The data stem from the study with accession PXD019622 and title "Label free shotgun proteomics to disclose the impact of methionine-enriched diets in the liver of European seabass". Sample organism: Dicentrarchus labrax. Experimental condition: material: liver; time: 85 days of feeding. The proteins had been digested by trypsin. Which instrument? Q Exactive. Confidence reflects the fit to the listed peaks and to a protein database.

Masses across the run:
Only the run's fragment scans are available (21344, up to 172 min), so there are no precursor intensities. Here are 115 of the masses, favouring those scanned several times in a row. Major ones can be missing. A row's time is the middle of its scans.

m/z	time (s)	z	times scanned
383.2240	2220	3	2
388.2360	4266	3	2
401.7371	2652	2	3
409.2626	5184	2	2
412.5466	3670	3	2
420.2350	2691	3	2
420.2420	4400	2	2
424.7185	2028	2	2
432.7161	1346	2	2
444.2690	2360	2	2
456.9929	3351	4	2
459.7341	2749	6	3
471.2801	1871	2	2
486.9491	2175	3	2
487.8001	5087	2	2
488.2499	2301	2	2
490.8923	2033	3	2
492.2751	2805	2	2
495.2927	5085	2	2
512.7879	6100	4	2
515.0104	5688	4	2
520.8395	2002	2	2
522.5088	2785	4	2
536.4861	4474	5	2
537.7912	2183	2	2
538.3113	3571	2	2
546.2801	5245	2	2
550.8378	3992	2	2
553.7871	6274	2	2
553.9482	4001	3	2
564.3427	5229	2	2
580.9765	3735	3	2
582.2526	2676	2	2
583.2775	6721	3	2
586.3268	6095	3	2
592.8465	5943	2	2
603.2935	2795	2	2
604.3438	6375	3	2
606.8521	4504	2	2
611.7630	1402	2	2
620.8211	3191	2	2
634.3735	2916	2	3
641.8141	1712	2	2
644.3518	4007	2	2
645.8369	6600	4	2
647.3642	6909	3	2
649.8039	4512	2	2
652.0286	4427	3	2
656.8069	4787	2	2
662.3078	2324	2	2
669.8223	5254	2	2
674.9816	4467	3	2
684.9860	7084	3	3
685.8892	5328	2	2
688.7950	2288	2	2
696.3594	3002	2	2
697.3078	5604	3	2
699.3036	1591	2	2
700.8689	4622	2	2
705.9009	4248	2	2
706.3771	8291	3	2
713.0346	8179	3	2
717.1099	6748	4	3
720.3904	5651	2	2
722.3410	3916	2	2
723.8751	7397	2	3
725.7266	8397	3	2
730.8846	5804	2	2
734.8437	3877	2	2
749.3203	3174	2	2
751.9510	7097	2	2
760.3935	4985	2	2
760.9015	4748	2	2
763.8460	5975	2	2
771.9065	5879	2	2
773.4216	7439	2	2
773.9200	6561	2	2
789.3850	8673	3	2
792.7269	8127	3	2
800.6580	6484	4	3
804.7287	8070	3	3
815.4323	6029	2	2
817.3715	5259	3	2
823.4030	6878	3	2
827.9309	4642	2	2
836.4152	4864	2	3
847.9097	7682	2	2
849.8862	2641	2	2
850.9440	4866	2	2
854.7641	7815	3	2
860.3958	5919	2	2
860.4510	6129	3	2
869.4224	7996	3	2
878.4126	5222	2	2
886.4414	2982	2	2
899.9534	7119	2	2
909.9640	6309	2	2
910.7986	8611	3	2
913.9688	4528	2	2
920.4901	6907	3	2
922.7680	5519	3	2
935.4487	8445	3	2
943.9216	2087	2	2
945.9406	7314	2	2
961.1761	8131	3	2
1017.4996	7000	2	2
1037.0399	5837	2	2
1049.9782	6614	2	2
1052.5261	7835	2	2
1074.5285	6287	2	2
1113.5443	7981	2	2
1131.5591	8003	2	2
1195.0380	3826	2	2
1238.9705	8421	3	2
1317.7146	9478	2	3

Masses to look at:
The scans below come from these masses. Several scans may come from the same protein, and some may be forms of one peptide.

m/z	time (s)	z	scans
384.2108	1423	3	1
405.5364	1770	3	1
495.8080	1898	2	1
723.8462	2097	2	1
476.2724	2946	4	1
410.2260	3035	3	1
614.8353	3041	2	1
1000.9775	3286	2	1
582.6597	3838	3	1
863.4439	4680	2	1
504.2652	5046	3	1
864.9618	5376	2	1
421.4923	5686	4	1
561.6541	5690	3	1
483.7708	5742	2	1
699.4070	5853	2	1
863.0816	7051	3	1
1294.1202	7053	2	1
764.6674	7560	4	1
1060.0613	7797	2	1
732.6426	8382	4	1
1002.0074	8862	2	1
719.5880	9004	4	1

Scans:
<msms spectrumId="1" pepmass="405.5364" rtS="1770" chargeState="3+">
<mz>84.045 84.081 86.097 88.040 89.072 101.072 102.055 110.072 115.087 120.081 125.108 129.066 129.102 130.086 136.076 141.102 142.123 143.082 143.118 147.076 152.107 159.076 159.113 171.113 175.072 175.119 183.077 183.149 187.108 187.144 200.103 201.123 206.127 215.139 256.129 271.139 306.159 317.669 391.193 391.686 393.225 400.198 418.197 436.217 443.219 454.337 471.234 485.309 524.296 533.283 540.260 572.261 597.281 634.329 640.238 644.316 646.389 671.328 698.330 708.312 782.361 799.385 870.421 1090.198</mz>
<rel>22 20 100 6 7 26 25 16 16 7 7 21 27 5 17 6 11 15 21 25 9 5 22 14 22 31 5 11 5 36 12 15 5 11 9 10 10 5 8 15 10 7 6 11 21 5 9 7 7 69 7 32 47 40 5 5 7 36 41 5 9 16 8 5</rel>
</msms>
Annotated peaks: 175.119 = y1, 306.159 = y2, 443.219 = y3, 572.261 = y4, 671.328 = y5, 799.385 = y6, 400.198 = y6^2, 870.421 = y7, 471.234 = y8^2, 175.072 = b2, 782.361 = y6-NH3, 391.193 = y6-H2O^2, 391.686 = y6-NH3^2, 256.129 = b3-H2O, 147.076 = a2, 271.139 = internal-AAQ, 84.045 = immonium E-H2O, 101.072 = immonium Q, 102.055 = immonium E, 110.072 = immonium H
Candidate: SSVAAQVEHMR, probability 99%

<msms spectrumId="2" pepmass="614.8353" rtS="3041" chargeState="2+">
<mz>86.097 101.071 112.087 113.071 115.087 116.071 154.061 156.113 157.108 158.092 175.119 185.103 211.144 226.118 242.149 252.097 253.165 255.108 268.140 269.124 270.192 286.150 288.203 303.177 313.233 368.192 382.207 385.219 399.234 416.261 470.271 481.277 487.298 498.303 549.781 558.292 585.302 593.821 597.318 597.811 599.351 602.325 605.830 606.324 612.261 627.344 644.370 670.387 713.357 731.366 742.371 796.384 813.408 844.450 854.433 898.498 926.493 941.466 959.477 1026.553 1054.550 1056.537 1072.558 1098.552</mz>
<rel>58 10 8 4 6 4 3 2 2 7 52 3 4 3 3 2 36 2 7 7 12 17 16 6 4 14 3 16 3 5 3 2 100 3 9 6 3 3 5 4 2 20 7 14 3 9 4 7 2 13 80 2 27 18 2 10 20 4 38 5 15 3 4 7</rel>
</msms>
Annotated peaks: 175.119 = y1, 288.203 = y2, 416.261 = y3, 487.298 = y4, 844.450 = y7, 959.477 = y8, 558.292 = y9^2, 270.192 = b2, 385.219 = b3, 742.371 = b6, 813.408 = b7, 941.466 = b8, 1054.550 = b9, 157.108 = y1-H2O, 158.092 = y1-NH3, 399.234 = y3-NH3, 470.271 = y4-NH3, 1098.552 = y9-NH3, 549.781 = y9-NH3^2, 253.165 = b2-NH3, 368.192 = b3-NH3, 796.384 = b7-NH3, 1026.553 = a9, 605.830 = precursor-H2O^2, 606.324 = precursor-NH3^2, 242.149 = internal-QL, 86.097 = immonium L/I, 101.071 = immonium Q, 112.087 = immonium R-NH3
Candidate: IRDEEVAQLR, probability 55%; alternatively IDREEVAQLR, probability 20%; alternatively anything else, probability 25%

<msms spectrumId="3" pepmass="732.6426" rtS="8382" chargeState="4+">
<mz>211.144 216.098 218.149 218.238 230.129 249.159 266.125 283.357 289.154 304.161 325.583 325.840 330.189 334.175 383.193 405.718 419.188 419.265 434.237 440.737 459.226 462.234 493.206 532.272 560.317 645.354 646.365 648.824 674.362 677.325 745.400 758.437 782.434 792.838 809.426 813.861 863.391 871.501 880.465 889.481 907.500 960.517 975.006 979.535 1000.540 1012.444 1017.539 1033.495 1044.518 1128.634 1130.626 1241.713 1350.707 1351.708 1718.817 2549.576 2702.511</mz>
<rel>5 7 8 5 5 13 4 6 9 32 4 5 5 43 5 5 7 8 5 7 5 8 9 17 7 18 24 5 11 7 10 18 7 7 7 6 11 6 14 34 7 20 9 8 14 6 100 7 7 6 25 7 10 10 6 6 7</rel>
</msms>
Annotated peaks: 871.501 = y7, 1000.540 = y8, 1128.634 = y9, 1241.713 = y10, 975.006 = y16^2, 266.125 = b3, 646.365 = b7, 809.426 = b8, 880.465 = b9, 440.737 = b9^2, 979.535 = b10
Candidate: GHAAPVLYAVWAETGYLKENELLNLR, probability 90%

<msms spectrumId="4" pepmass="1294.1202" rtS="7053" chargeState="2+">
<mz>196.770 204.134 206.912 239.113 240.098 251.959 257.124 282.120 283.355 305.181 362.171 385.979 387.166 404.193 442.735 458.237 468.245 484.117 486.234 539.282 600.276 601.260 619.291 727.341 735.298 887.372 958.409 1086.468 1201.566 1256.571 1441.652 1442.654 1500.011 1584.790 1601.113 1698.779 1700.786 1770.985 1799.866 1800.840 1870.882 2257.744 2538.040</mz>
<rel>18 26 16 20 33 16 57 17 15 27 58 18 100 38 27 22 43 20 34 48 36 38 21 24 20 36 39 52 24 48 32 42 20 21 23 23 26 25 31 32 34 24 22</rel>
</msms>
Annotated peaks: 204.134 = y2, 305.181 = y3, 468.245 = y4, 539.282 = y5, 727.341 = y7, 887.372 = y8, 958.409 = y9, 1086.468 = y11, 1256.571 = y13, 1441.652 = y15, 1698.779 = y18, 1870.882 = y20, 257.124 = b2, 404.193 = b3, 239.113 = b2-H2O, 240.098 = b2-NH3, 387.166 = b3-NH3, 486.234 = b4-NH3, 600.276 = b5-H2O, 601.260 = b5-NH3, 362.171 = internal-FVD, 1442.654 = y15 iso1
Candidate: QQFVDVATGSLGQGLGAAC(cam)GMAYTGK, probability 99%

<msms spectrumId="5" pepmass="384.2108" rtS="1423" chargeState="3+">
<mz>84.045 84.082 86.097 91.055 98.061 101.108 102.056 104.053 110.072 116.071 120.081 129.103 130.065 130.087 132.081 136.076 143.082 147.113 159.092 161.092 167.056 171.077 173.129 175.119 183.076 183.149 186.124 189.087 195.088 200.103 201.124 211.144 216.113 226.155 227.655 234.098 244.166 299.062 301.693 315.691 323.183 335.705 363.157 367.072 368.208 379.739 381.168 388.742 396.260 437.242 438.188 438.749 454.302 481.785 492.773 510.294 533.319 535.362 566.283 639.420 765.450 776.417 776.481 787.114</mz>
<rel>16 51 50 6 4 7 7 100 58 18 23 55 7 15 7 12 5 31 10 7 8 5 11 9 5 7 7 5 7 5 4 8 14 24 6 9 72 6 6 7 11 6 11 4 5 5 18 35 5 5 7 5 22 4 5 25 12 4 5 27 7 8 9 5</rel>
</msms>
Annotated peaks: 147.113 = y1, 244.166 = y2, 454.302 = y4, 227.655 = y4^2, 639.420 = y6, 776.481 = y7, 388.742 = y7^2, 481.785 = y8^2, 510.294 = y9^2, 129.103 = y1-H2O, 130.087 = y1-NH3, 226.155 = y2-H2O, 183.149 = internal-PL-CO, 186.124 = internal-GK, 195.088 = internal-HG, 211.144 = internal-PL, 323.183 = internal-HGK, 381.168 = internal-GWH, 396.260 = internal-GKPL, 438.188 = internal-GWHG, 84.082 = immonium K-NH3, 86.097 = immonium L/I, 101.108 = immonium K, 104.053 = immonium M, 110.072 = immonium H, 159.092 = immonium W
Candidate: MGWHGKPLPK, probability 99%

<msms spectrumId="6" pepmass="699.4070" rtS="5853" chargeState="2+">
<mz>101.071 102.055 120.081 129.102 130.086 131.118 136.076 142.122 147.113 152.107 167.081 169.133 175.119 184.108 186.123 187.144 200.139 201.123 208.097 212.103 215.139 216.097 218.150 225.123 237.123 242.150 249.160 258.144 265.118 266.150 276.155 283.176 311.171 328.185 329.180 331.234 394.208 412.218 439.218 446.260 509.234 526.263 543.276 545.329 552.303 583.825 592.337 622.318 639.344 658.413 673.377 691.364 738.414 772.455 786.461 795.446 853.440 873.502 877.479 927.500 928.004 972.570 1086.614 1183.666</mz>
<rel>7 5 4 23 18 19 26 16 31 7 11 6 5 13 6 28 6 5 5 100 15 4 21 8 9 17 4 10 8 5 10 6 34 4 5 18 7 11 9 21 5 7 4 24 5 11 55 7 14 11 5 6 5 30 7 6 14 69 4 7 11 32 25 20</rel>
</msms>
Annotated peaks: 147.113 = y1, 218.150 = y2, 331.234 = y3, 446.260 = y4, 545.329 = y5, 658.413 = y6, 772.455 = y7, 873.502 = y8, 972.570 = y9, 1086.614 = y10, 1183.666 = y11, 592.337 = y11^2, 215.139 = b2, 129.102 = y1-H2O, 130.086 = y1-NH3, 200.139 = y2-H2O, 201.123 = y2-NH3, 583.825 = y11-NH3^2, 187.144 = a2, 184.108 = internal-PN-CO, 212.103 = internal-PN, 216.097 = internal-TN, 311.171 = internal-PNV, 328.185 = internal-IVD, 329.180 = internal-TNI, 412.218 = internal-TPNV, 526.263 = internal-PNVTN, 639.344 = internal-PNVTNI
Candidate: LTPNVTNIVDIAK, probability 99%

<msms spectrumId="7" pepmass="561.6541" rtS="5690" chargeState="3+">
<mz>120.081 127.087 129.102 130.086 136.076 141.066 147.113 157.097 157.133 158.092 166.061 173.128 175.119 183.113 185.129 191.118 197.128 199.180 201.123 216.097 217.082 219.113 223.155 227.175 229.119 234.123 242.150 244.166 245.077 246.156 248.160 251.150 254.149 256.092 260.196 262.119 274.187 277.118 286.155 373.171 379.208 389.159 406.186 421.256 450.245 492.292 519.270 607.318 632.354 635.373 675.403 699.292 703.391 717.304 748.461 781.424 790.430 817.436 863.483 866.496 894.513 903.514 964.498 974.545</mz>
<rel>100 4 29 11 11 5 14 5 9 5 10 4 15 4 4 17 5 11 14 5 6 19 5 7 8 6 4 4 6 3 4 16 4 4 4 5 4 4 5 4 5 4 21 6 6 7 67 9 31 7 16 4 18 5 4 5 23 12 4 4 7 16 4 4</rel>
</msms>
Annotated peaks: 147.113 = y1, 260.196 = y2, 635.373 = y5, 748.461 = y6, 863.483 = y7, 251.150 = b2, 379.208 = b3, 450.245 = b4, 129.102 = y1-H2O, 130.086 = y1-NH3, 223.155 = a2, 120.081 = immonium F
Candidate: IHQALKEDILDFIK, probability 99%
Probable second peptide in the scan: VGTDESQFNAILC(cam)AR [z=3] - 157.097 = b2, 175.119 = y1, 246.156 = y2, 373.171 = b4, 406.186 = y3, 519.270 = y4, 632.354 = y5, 703.391 = y6, 717.304 = b7, 817.436 = y7, 964.498 = y8

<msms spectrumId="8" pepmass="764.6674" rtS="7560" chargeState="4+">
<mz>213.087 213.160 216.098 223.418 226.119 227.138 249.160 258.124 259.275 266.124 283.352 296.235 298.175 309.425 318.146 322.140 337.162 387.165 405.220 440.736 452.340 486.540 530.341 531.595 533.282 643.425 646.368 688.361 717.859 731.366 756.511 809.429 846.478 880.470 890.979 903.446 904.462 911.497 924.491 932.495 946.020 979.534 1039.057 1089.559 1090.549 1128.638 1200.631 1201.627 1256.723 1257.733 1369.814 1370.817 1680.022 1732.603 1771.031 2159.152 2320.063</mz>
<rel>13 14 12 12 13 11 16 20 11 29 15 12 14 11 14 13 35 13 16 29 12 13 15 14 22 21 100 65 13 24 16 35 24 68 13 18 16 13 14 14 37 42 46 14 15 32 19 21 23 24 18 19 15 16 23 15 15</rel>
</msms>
Relative to scan 3, the neutral mass is about 128.10 Da heavier. Shared peaks include that scan's b3, b7, b8, b9, b9^2 and b10. Moved by the same mass, divided by the ion's charge: scan 3's y8 to 1128.638 (y9 here), y9 to 1256.723 (y10 here), y10 to 1369.814 (y11 here), y16^2 to 1039.057 (y17^2 here).
Annotated peaks: 530.341 = y4, 643.425 = y5, 756.511 = y6, 1128.638 = y9, 1256.723 = y10, 1369.814 = y11, 946.020 = y16^2, 1039.057 = y17^2, 266.124 = b3, 337.162 = b4, 533.282 = b6, 646.368 = b7, 809.429 = b8, 405.220 = b8^2, 880.470 = b9, 440.736 = b9^2, 979.534 = b10, 2159.152 = y18-NH3, 213.160 = internal-VL, 258.124 = internal-WA, 322.140 = internal-TGY, 387.165 = internal-WAE, 1257.733 = y10 iso1, 1370.817 = y11 iso1
Candidate: GHAAPVLYAVWAETGYLKENELLNLRK, probability 99%

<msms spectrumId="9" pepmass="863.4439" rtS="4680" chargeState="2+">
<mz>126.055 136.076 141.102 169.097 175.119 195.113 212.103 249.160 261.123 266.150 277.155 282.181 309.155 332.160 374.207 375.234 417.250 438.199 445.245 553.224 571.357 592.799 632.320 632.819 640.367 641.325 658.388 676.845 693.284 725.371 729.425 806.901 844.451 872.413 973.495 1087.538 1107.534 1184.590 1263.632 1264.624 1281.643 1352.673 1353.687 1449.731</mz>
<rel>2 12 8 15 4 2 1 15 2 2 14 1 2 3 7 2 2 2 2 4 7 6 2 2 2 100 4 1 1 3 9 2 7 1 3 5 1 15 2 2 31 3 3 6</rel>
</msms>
Annotated peaks: 175.119 = y1, 375.234 = y3, 571.357 = y5, 658.388 = y6, 729.425 = y7, 844.451 = y8, 973.495 = y9, 1087.538 = y10, 1184.590 = y11, 592.799 = y11^2, 1281.643 = y12, 641.325 = y12^2, 1352.673 = y13, 676.845 = y13^2, 1449.731 = y14, 725.371 = y14^2, 806.901 = y15^2, 277.155 = b2, 374.207 = b3, 445.245 = b4, 1263.632 = y12-H2O, 1264.624 = y12-NH3, 632.320 = y12-H2O^2, 249.160 = a2, 417.250 = a4, 141.102 = internal-PA-CO, 169.097 = internal-PA, 195.113 = internal-PP, 212.103 = internal-PN, 261.123 = internal-YP, 266.150 = internal-PAP, 309.155 = internal-PPN, 332.160 = internal-YPA, 438.199 = internal-PPNE, 553.224 = internal-PPNED, 136.076 = immonium Y, 632.819 = y12-H2O^2 iso1, 1353.687 = y13 iso1
Candidate: LYPAPPNEDASPVSLR, probability 99%

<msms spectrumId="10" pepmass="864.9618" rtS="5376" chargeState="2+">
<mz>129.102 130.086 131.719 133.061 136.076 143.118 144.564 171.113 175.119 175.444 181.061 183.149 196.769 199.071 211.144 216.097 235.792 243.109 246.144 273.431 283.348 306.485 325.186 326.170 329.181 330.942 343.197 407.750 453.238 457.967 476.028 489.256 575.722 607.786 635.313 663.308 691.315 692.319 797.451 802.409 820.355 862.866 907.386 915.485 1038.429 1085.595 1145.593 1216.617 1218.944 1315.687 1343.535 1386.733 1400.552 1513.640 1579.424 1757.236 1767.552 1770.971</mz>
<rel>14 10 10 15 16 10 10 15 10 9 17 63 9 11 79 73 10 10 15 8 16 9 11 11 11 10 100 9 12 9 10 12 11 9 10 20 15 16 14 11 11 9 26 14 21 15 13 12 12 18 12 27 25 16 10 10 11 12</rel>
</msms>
Annotated peaks: nothing assigned
Candidate: no confident match

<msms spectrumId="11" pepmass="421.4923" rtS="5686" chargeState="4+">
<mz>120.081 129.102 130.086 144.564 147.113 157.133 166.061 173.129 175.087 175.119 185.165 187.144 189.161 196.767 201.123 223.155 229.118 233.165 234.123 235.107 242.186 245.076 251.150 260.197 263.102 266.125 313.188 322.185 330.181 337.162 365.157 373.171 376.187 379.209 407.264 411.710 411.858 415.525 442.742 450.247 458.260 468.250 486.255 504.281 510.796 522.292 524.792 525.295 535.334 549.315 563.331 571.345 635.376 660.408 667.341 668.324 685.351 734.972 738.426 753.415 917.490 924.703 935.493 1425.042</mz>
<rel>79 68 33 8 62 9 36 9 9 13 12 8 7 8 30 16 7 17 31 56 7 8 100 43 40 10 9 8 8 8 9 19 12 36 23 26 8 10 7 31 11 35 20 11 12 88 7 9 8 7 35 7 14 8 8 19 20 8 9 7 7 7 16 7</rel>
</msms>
The same neutral mass as scan 7, at another charge and at about the same time. Recurring here: scan 7's b2, b3, b4, y1, y2 and y5.
Annotated peaks: 147.113 = y1, 260.197 = y2, 407.264 = y3, 522.292 = y4, 635.376 = y5, 251.150 = b2, 379.209 = b3, 450.247 = b4, 563.331 = b5, 935.493 = b8, 468.250 = b8^2, 524.792 = b9^2, 129.102 = y1-H2O, 130.086 = y1-NH3, 242.186 = y2-H2O, 504.281 = y4-H2O, 917.490 = b8-H2O, 223.155 = a2, 535.334 = a5, 201.123 = internal-DI-CO, 229.118 = internal-DI, 235.107 = internal-DF-CO, 245.076 = internal-ED, 263.102 = internal-DF, 266.125 = internal-HQ, 313.188 = internal-QAL, 337.162 = internal-HQA, 373.171 = internal-KED, 376.187 = internal-LDF, 486.255 = internal-LKED, 120.081 = immonium F, 525.295 = b9^2 iso1
Candidate: IHQALKEDILDFIK, probability 99%

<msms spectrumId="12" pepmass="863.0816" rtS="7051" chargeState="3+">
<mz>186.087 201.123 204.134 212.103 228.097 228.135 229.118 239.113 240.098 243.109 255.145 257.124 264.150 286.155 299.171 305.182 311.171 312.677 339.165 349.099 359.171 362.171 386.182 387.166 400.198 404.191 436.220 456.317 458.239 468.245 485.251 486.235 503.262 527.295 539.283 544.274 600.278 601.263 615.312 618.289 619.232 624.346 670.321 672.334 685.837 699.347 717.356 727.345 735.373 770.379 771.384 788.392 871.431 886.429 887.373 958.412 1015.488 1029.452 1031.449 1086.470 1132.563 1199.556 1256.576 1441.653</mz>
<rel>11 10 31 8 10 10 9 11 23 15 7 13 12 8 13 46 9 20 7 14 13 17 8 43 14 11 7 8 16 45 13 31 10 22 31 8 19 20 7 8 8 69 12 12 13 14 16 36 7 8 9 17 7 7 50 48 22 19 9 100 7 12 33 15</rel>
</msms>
The same neutral mass as scan 4, at another charge and at about the same time. Recurring here: scan 4's y4, y5, y7, y8, y9, y11, y13 and y15.
Annotated peaks: 204.134 = y2, 305.182 = y3, 468.245 = y4, 539.283 = y5, 670.321 = y6, 727.345 = y7, 887.373 = y8, 958.412 = y9, 1029.452 = y10, 1086.470 = y11, 1199.556 = y12, 600.278 = y12^2, 1256.576 = y13, 1441.653 = y15, 257.124 = b2, 404.191 = b3, 503.262 = b4, 618.289 = b5, 717.356 = b6, 788.392 = b7, 239.113 = b2-H2O, 240.098 = b2-NH3, 386.182 = b3-H2O, 387.166 = b3-NH3, 485.251 = b4-H2O, 486.235 = b4-NH3, 601.263 = b5-NH3, 699.347 = b6-H2O, 770.379 = b7-H2O, 871.431 = b8-H2O, 1015.488 = b10-H2O, 186.087 = internal-GQ, 201.123 = internal-SL, 228.135 = internal-GLG, 243.109 = internal-GQG, 299.171 = internal-LGQ, 349.099 = internal-C(cam)GM, 362.171 = internal-FVD
Candidate: QQFVDVATGSLGQGLGAAC(cam)GMAYTGK, probability 99%

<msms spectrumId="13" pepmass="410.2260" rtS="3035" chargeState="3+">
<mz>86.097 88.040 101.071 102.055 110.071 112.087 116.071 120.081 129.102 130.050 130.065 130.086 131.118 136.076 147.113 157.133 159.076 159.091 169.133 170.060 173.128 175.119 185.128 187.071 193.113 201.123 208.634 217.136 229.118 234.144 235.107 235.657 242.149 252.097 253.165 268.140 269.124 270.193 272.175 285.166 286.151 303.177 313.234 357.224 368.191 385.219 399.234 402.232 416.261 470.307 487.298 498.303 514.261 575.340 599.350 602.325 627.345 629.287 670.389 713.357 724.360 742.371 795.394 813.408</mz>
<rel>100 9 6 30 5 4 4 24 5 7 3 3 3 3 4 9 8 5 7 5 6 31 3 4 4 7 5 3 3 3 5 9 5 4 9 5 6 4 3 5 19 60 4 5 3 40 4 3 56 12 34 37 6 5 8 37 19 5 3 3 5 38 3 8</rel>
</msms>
Annotated peaks: 175.119 = y1, 416.261 = y3, 208.634 = y3^2, 487.298 = y4, 229.118 = b2, 385.219 = b3, 193.113 = b3^2, 514.261 = b4, 742.371 = b6, 813.408 = b7, 270.193 = y2-H2O, 399.234 = y3-NH3, 368.191 = b3-NH3, 724.360 = b6-H2O, 795.394 = b7-H2O, 201.123 = a2, 357.224 = a3, 242.149 = internal-QL, 268.140 = internal-RE-H2O, 286.151 = internal-RE, 86.097 = immonium L/I, 88.040 = immonium D, 101.071 = immonium Q, 102.055 = immonium E, 112.087 = immonium R-NH3
Candidate: IDREEVAQLR, probability 70%; alternatively IDREEVALQR, probability 25%

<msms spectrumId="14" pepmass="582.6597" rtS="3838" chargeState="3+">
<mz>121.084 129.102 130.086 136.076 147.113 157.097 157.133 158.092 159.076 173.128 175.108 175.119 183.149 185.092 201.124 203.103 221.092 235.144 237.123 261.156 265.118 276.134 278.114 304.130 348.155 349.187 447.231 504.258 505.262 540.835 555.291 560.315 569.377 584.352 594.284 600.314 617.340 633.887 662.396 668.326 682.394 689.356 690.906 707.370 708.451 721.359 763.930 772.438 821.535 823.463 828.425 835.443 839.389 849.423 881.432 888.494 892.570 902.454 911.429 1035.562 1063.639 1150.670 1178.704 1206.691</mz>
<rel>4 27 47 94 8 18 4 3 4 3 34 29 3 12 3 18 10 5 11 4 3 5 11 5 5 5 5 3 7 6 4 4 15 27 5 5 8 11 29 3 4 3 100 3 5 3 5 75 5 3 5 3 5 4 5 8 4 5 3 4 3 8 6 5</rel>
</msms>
Annotated peaks: 175.119 = y1, 569.377 = y5, 540.835 = y10^2, 584.352 = y11^2, 633.887 = y12^2, 662.396 = y13^2, 690.906 = y14^2, 772.438 = y15^2, 203.103 = b2, 158.092 = y1-NH3, 708.451 = y6-NH3, 821.535 = y7-NH3, 892.570 = y8-NH3, 1063.639 = y10-NH3, 1150.670 = y11-NH3, 682.394 = y14-NH3^2, 763.930 = y15-NH3^2, 185.092 = b2-H2O, 348.155 = b3-H2O, 175.108 = a2, 129.102 = internal-GV-CO, 157.097 = internal-GV, 221.092 = internal-YG, 237.123 = internal-TY-CO, 265.118 = internal-TY, 278.114 = internal-YGG, 136.076 = immonium Y
Candidate: TTYGGVSGNAIRPIALR, probability 99%
Probable second peptide in the scan: KFNNLFAAGNYSEAAK [z=3] - 147.113 = y1, 504.258 = b4, 505.262 = y5, 617.340 = b5, 668.326 = y6, 835.443 = b7, 839.389 = y8

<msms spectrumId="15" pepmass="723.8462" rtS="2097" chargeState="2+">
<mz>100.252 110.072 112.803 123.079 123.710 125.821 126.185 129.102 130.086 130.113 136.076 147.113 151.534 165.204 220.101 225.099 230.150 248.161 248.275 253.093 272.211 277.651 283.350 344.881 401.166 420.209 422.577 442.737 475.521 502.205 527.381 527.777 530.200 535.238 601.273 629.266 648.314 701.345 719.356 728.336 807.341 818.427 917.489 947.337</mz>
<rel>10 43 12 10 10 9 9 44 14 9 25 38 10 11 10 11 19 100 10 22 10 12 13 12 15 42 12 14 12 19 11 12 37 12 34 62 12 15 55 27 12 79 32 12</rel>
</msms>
Annotated peaks: 147.113 = y1, 248.161 = y2, 420.209 = y4, 535.238 = y5, 648.314 = y6, 719.356 = y7, 818.427 = y8, 917.489 = y9, 527.777 = y10^2, 530.200 = b4, 629.266 = b5, 728.336 = b6, 129.102 = y1-H2O, 130.086 = y1-NH3, 230.150 = y2-H2O, 701.345 = y7-H2O, 502.205 = a4, 601.273 = a5, 225.099 = internal-DH-CO, 253.093 = internal-DH, 401.166 = internal-LDGD, 110.072 = immonium H, 136.076 = immonium Y
Candidate: YNDHVVALDGDTK, probability 99%

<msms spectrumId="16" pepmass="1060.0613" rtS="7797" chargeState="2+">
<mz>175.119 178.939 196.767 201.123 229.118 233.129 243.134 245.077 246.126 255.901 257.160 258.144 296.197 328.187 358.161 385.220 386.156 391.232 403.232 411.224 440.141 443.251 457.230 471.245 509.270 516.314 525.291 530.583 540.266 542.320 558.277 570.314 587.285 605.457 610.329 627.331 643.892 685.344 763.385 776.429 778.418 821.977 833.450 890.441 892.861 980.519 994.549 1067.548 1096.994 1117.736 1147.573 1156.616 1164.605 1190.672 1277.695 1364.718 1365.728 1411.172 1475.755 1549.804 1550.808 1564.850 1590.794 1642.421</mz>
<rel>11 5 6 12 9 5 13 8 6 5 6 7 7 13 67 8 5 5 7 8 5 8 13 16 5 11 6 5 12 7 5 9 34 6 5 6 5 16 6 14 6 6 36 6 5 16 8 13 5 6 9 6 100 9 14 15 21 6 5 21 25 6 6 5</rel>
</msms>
Annotated peaks: 403.232 = y3, 516.314 = y4, 776.429 = y6, 833.450 = y7, 980.519 = y8, 1067.548 = y9, 1164.605 = y10, 1277.695 = y11, 1364.718 = y12, 1549.804 = y14, 243.134 = b2, 358.161 = b3, 471.245 = b4, 570.314 = b5, 627.331 = b6, 257.160 = y2-H2O, 258.144 = y2-NH3, 385.220 = y3-H2O, 1147.573 = y10-NH3, 1475.755 = y13-NH3, 443.251 = a4, 542.320 = a5, 201.123 = internal-SL, 229.118 = internal-DL, 245.077 = internal-ED, 328.187 = internal-DLV, 457.230 = internal-EDLV, 1365.728 = y12 iso1, 1550.808 = y14 iso1
Candidate: LEDLVGQSLPSFGPYLQQK, probability 99%

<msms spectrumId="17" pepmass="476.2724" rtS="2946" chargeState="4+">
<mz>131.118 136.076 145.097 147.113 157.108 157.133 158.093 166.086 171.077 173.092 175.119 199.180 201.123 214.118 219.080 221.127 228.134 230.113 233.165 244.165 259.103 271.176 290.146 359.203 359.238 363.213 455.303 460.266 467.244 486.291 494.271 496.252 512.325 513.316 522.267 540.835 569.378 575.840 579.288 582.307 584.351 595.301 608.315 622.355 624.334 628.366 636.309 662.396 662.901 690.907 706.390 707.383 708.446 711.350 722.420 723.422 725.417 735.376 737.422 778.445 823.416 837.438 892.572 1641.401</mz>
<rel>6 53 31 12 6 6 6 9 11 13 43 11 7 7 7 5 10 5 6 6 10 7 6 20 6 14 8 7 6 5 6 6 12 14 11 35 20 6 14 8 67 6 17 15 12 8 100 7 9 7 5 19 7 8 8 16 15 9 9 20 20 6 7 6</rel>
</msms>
Compared with scan 14, the neutral mass is about 156.10 Da heavier. The peaks in common include that scan's y1, y5, y10^2, y11^2, y13^2 and y14^2. Moved by the same mass: scan 14's b2 to 359.203 (b3 here).
Annotated peaks: 175.119 = y1, 359.238 = y3, 569.378 = y5, 455.303 = y8^2, 512.325 = y9^2, 540.835 = y10^2, 584.351 = y11^2, 662.396 = y13^2, 690.907 = y14^2, 359.203 = b3, 522.267 = b4, 579.288 = b5, 290.146 = b5^2, 636.309 = b6, 735.376 = b7, 157.108 = y1-H2O, 158.093 = y1-NH3, 271.176 = y2-NH3, 708.446 = y6-NH3, 892.572 = y8-NH3, 575.840 = y11-NH3^2, 494.271 = a4, 608.315 = a6, 707.383 = a7, 214.118 = internal-GGV, 259.103 = internal-SGN, 136.076 = immonium Y, 662.901 = y13^2 iso1
Candidate: RTTYGGVSGNAIRPIALR, probability 99%

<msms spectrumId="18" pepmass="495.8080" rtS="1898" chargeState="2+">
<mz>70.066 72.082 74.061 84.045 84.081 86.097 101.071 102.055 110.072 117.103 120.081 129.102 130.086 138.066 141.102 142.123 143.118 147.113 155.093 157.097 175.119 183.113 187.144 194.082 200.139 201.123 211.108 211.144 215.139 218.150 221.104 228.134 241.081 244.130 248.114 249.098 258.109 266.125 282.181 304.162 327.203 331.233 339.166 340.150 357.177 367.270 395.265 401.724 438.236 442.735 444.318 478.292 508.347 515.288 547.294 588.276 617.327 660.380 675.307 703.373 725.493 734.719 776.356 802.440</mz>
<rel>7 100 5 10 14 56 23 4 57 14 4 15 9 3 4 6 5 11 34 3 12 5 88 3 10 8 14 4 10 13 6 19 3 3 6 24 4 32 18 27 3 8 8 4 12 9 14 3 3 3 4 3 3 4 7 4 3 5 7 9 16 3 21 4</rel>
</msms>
Annotated peaks: 147.113 = y1, 218.150 = y2, 331.233 = y3, 444.318 = y4, 725.493 = y7, 266.125 = b2, 547.294 = b5, 660.380 = b6, 129.102 = y1-H2O, 130.086 = y1-NH3, 200.139 = y2-H2O, 201.123 = y2-NH3, 248.114 = b2-H2O, 249.098 = b2-NH3, 282.181 = internal-PLA, 395.265 = internal-PLAI, 508.347 = internal-PLAII, 70.066 = immonium P, 84.045 = immonium Q-NH3, 84.081 = immonium K-NH3, 86.097 = immonium L/I, 101.071 = immonium Q, 110.072 = immonium H
Candidate: HQPLAIIAK, probability 99%

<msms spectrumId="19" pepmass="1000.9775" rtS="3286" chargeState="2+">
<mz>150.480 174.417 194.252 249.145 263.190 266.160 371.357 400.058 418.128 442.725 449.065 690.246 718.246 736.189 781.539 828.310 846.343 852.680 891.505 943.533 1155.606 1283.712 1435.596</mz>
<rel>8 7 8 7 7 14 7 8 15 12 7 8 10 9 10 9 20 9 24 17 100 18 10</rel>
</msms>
Annotated peaks: 943.533 = y8, 1155.606 = y10, 1283.712 = y11, 418.128 = b3, 718.246 = b5, 846.343 = b6, 266.160 = internal-HK
Candidate: (ac)-MEDYHKPDQQTVQALR, probability 90%

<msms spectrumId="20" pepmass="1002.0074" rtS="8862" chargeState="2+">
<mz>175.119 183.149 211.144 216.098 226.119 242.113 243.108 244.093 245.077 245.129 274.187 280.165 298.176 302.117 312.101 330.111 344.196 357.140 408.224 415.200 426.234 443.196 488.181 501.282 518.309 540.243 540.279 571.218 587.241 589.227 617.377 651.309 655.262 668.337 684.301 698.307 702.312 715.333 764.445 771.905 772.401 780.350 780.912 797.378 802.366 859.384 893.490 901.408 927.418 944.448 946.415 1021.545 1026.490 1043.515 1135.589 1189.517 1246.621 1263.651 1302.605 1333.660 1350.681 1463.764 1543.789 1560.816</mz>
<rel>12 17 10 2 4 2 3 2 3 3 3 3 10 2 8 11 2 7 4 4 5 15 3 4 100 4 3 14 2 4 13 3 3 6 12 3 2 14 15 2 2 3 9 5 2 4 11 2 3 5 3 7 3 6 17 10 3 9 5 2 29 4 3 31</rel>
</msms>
Annotated peaks: 175.119 = y1, 274.187 = y2, 518.309 = y4, 617.377 = y5, 764.445 = y6, 893.490 = y7, 1021.545 = y8, 1135.589 = y9, 1263.651 = y10, 1350.681 = y11, 1463.764 = y12, 1560.816 = y13, 780.912 = y13^2, 330.111 = b3, 443.196 = b4, 540.243 = b5, 501.282 = y4-NH3, 1246.621 = y10-NH3, 1333.660 = y11-NH3, 1543.789 = y13-NH3, 771.905 = y13-H2O^2, 772.401 = y13-NH3^2, 312.101 = b3-H2O, 302.117 = a3, 415.200 = a4, 183.149 = internal-LP-CO, 211.144 = internal-LP, 216.098 = internal-SQ, 243.108 = internal-QN, 245.129 = internal-PF, 280.165 = internal-PLS-H2O, 298.176 = internal-PLS, 344.196 = internal-FVP, 426.234 = internal-PLSQ, 540.279 = internal-PLSQN, 668.337 = internal-PLSQNQ
Candidate: C(pyrocam)SVLPLSQNQEFVPFVR, probability 70%; alternatively anything else, probability 30%

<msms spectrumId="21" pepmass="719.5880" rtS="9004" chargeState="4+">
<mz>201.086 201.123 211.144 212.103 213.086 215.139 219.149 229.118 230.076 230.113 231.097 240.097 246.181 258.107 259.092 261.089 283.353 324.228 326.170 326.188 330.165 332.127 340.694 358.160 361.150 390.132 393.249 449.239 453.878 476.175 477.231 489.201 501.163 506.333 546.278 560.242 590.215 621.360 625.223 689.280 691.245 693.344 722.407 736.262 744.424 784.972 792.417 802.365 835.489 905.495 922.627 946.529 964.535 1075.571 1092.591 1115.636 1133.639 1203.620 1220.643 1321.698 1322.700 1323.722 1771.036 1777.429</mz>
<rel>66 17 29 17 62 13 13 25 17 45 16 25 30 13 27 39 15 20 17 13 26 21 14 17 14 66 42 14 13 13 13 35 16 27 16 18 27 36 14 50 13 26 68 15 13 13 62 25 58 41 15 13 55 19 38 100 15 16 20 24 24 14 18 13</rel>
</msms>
Annotated peaks: 246.181 = y2, 393.249 = y3, 506.333 = y4, 621.360 = y5, 722.407 = y6, 835.489 = y7, 964.535 = y8, 1092.591 = y9, 1220.643 = y10, 1321.698 = y11, 201.086 = b2, 332.127 = b3, 590.215 = b5, 689.280 = b6, 802.365 = b7, 946.529 = y8-H2O, 1075.571 = y9-NH3, 1203.620 = y10-NH3, 330.165 = internal-LTD, 358.160 = internal-EEV, 361.150 = internal-TQM, 390.132 = internal-EME, 477.231 = internal-TDLF, 489.201 = internal-MEEV, 1322.700 = y11 iso1
Candidate: AEMEEVITQMDNYTQQELTDLFVK, probability 99%

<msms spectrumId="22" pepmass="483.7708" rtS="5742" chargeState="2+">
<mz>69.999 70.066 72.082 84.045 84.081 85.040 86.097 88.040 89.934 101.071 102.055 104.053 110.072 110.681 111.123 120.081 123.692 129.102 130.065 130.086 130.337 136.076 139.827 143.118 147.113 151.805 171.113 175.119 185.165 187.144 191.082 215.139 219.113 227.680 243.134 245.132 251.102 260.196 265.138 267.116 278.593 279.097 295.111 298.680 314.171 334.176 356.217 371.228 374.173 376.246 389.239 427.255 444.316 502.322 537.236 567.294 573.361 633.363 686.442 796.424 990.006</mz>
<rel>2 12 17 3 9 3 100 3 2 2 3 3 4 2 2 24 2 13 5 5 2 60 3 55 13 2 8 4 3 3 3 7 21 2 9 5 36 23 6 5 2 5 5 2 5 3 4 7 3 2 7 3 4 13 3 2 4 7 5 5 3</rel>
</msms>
Annotated peaks: 147.113 = y1, 260.196 = y2, 389.239 = y3, 502.322 = y4, 633.363 = y5, 796.424 = y6, 171.113 = b2, 334.176 = b3, 129.102 = y1-H2O, 130.086 = y1-NH3, 371.228 = y3-H2O, 143.118 = a2, 215.139 = internal-LE-CO, 243.134 = internal-LE, 245.132 = internal-ML, 267.116 = internal-YM-CO, 295.111 = internal-YM, 356.217 = internal-LEL, 374.173 = internal-MLE, 537.236 = internal-YMLE, 84.045 = immonium E-H2O, 84.081 = immonium K-NH3, 86.097 = immonium L/I, 102.055 = immonium E, 104.053 = immonium M, 136.076 = immonium Y
Candidate: GLYMLELK, probability 99%

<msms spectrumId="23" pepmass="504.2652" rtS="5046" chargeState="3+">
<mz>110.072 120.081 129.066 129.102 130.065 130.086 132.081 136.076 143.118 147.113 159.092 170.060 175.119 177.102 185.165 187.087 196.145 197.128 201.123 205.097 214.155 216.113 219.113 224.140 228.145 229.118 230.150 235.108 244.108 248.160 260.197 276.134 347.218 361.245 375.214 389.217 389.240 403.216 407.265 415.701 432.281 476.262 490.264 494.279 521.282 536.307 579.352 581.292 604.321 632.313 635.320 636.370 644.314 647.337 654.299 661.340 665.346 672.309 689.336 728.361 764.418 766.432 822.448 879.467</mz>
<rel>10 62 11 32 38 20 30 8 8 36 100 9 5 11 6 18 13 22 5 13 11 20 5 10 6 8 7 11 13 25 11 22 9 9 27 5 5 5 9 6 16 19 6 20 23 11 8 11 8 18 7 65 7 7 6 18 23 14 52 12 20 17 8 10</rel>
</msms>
Annotated peaks: 147.113 = y1, 248.160 = y2, 361.245 = y3, 432.281 = y4, 579.352 = y5, 636.370 = y6, 822.448 = y7, 879.467 = y8, 228.145 = b2, 375.214 = b3, 632.313 = b5, 689.336 = b6, 129.102 = y1-H2O, 130.086 = y1-NH3, 230.150 = y2-H2O, 403.216 = y7-NH3^2, 672.309 = b6-NH3, 347.218 = a3, 604.321 = a5, 661.340 = a6, 177.102 = internal-GF-CO, 205.097 = internal-GF, 216.113 = internal-GW-CO, 219.113 = internal-AF, 244.108 = internal-GW, 276.134 = internal-GFA, 389.217 = internal-GFAL, 120.081 = immonium F, 159.092 = immonium W
Candidate: RAFEQGWGFALTK, probability 99%

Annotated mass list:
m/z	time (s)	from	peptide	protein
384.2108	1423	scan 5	MGWHGKPLPK	Transketolase (A0A8C4HAT5)
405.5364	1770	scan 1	SSVAAQVEHMR	ASL
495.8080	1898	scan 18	HQPLAIIAK	Transketolase (A0A8C4HAT5)
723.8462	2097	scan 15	YNDHVVALDGDTK	Transketolase (A0A8C4HAT5)
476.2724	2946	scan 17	RTTYGGVSGNAIRPIALR	dpydb
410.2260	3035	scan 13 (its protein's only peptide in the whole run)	IDREEVAQLR (uncertain)	pcdh7a, if the peptide is right (rests on one peptide)
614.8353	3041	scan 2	IRDEEVAQLR (uncertain)	-
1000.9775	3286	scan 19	(ac)-MEDYHKPDQQTVQALR	Transketolase (A0A8C4HAT5)
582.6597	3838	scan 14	TTYGGVSGNAIRPIALR	dpydb
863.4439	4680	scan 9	LYPAPPNEDASPVSLR	Transketolase (A0A8C4HAT5)
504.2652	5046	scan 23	RAFEQGWGFALTK	dpydb
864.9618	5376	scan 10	not assigned	-
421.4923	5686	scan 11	IHQALKEDILDFIK	Cullin-5 (A0A8C4DW65)
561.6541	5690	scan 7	IHQALKEDILDFIK	Cullin-5 (A0A8C4DW65)
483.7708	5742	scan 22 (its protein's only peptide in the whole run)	GLYMLELK	hscb (rests on one peptide)
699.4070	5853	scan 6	LTPNVTNIVDIAK	dpydb
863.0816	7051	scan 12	QQFVDVATGSLGQGLGAAC(cam)GMAYTGK	Transketolase (A0A8C4HAT5)
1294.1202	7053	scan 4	QQFVDVATGSLGQGLGAAC(cam)GMAYTGK	Transketolase (A0A8C4HAT5)
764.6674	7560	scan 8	GHAAPVLYAVWAETGYLKENELLNLRK	Transketolase (A0A8C4HAT5)
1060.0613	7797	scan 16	LEDLVGQSLPSFGPYLQQK	dpydb
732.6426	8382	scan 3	GHAAPVLYAVWAETGYLKENELLNLR	Transketolase (A0A8C4HAT5)
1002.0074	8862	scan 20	C(pyrocam)SVLPLSQNQEFVPFVR (uncertain)	Glycine--tRNA ligase (A0A8C4FCL3), if the peptide is right
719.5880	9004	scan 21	AEMEEVITQMDNYTQQELTDLFVK	Glycine--tRNA ligase (A0A8C4FCL3)

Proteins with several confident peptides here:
- Scans 3, 4, 5, 8, 9, 12, 15, 18 and 19: 8 peptides of Transketolase (A0A8C4HAT5). These scans cover residues 14-29, 89-115, 128-153, 246-254, 268-277, 298-313 and 345-357 of its 639 residues.
- Scans 6, 14, 16, 17 and 23: 5 peptides of Dihydropyrimidine dehydrogenase [NADP(+)] (dpydb, A0A8C4DAH5). These scans cover residues 559-571, 707-719, 756-773 and 864-882 of its 1025 residues.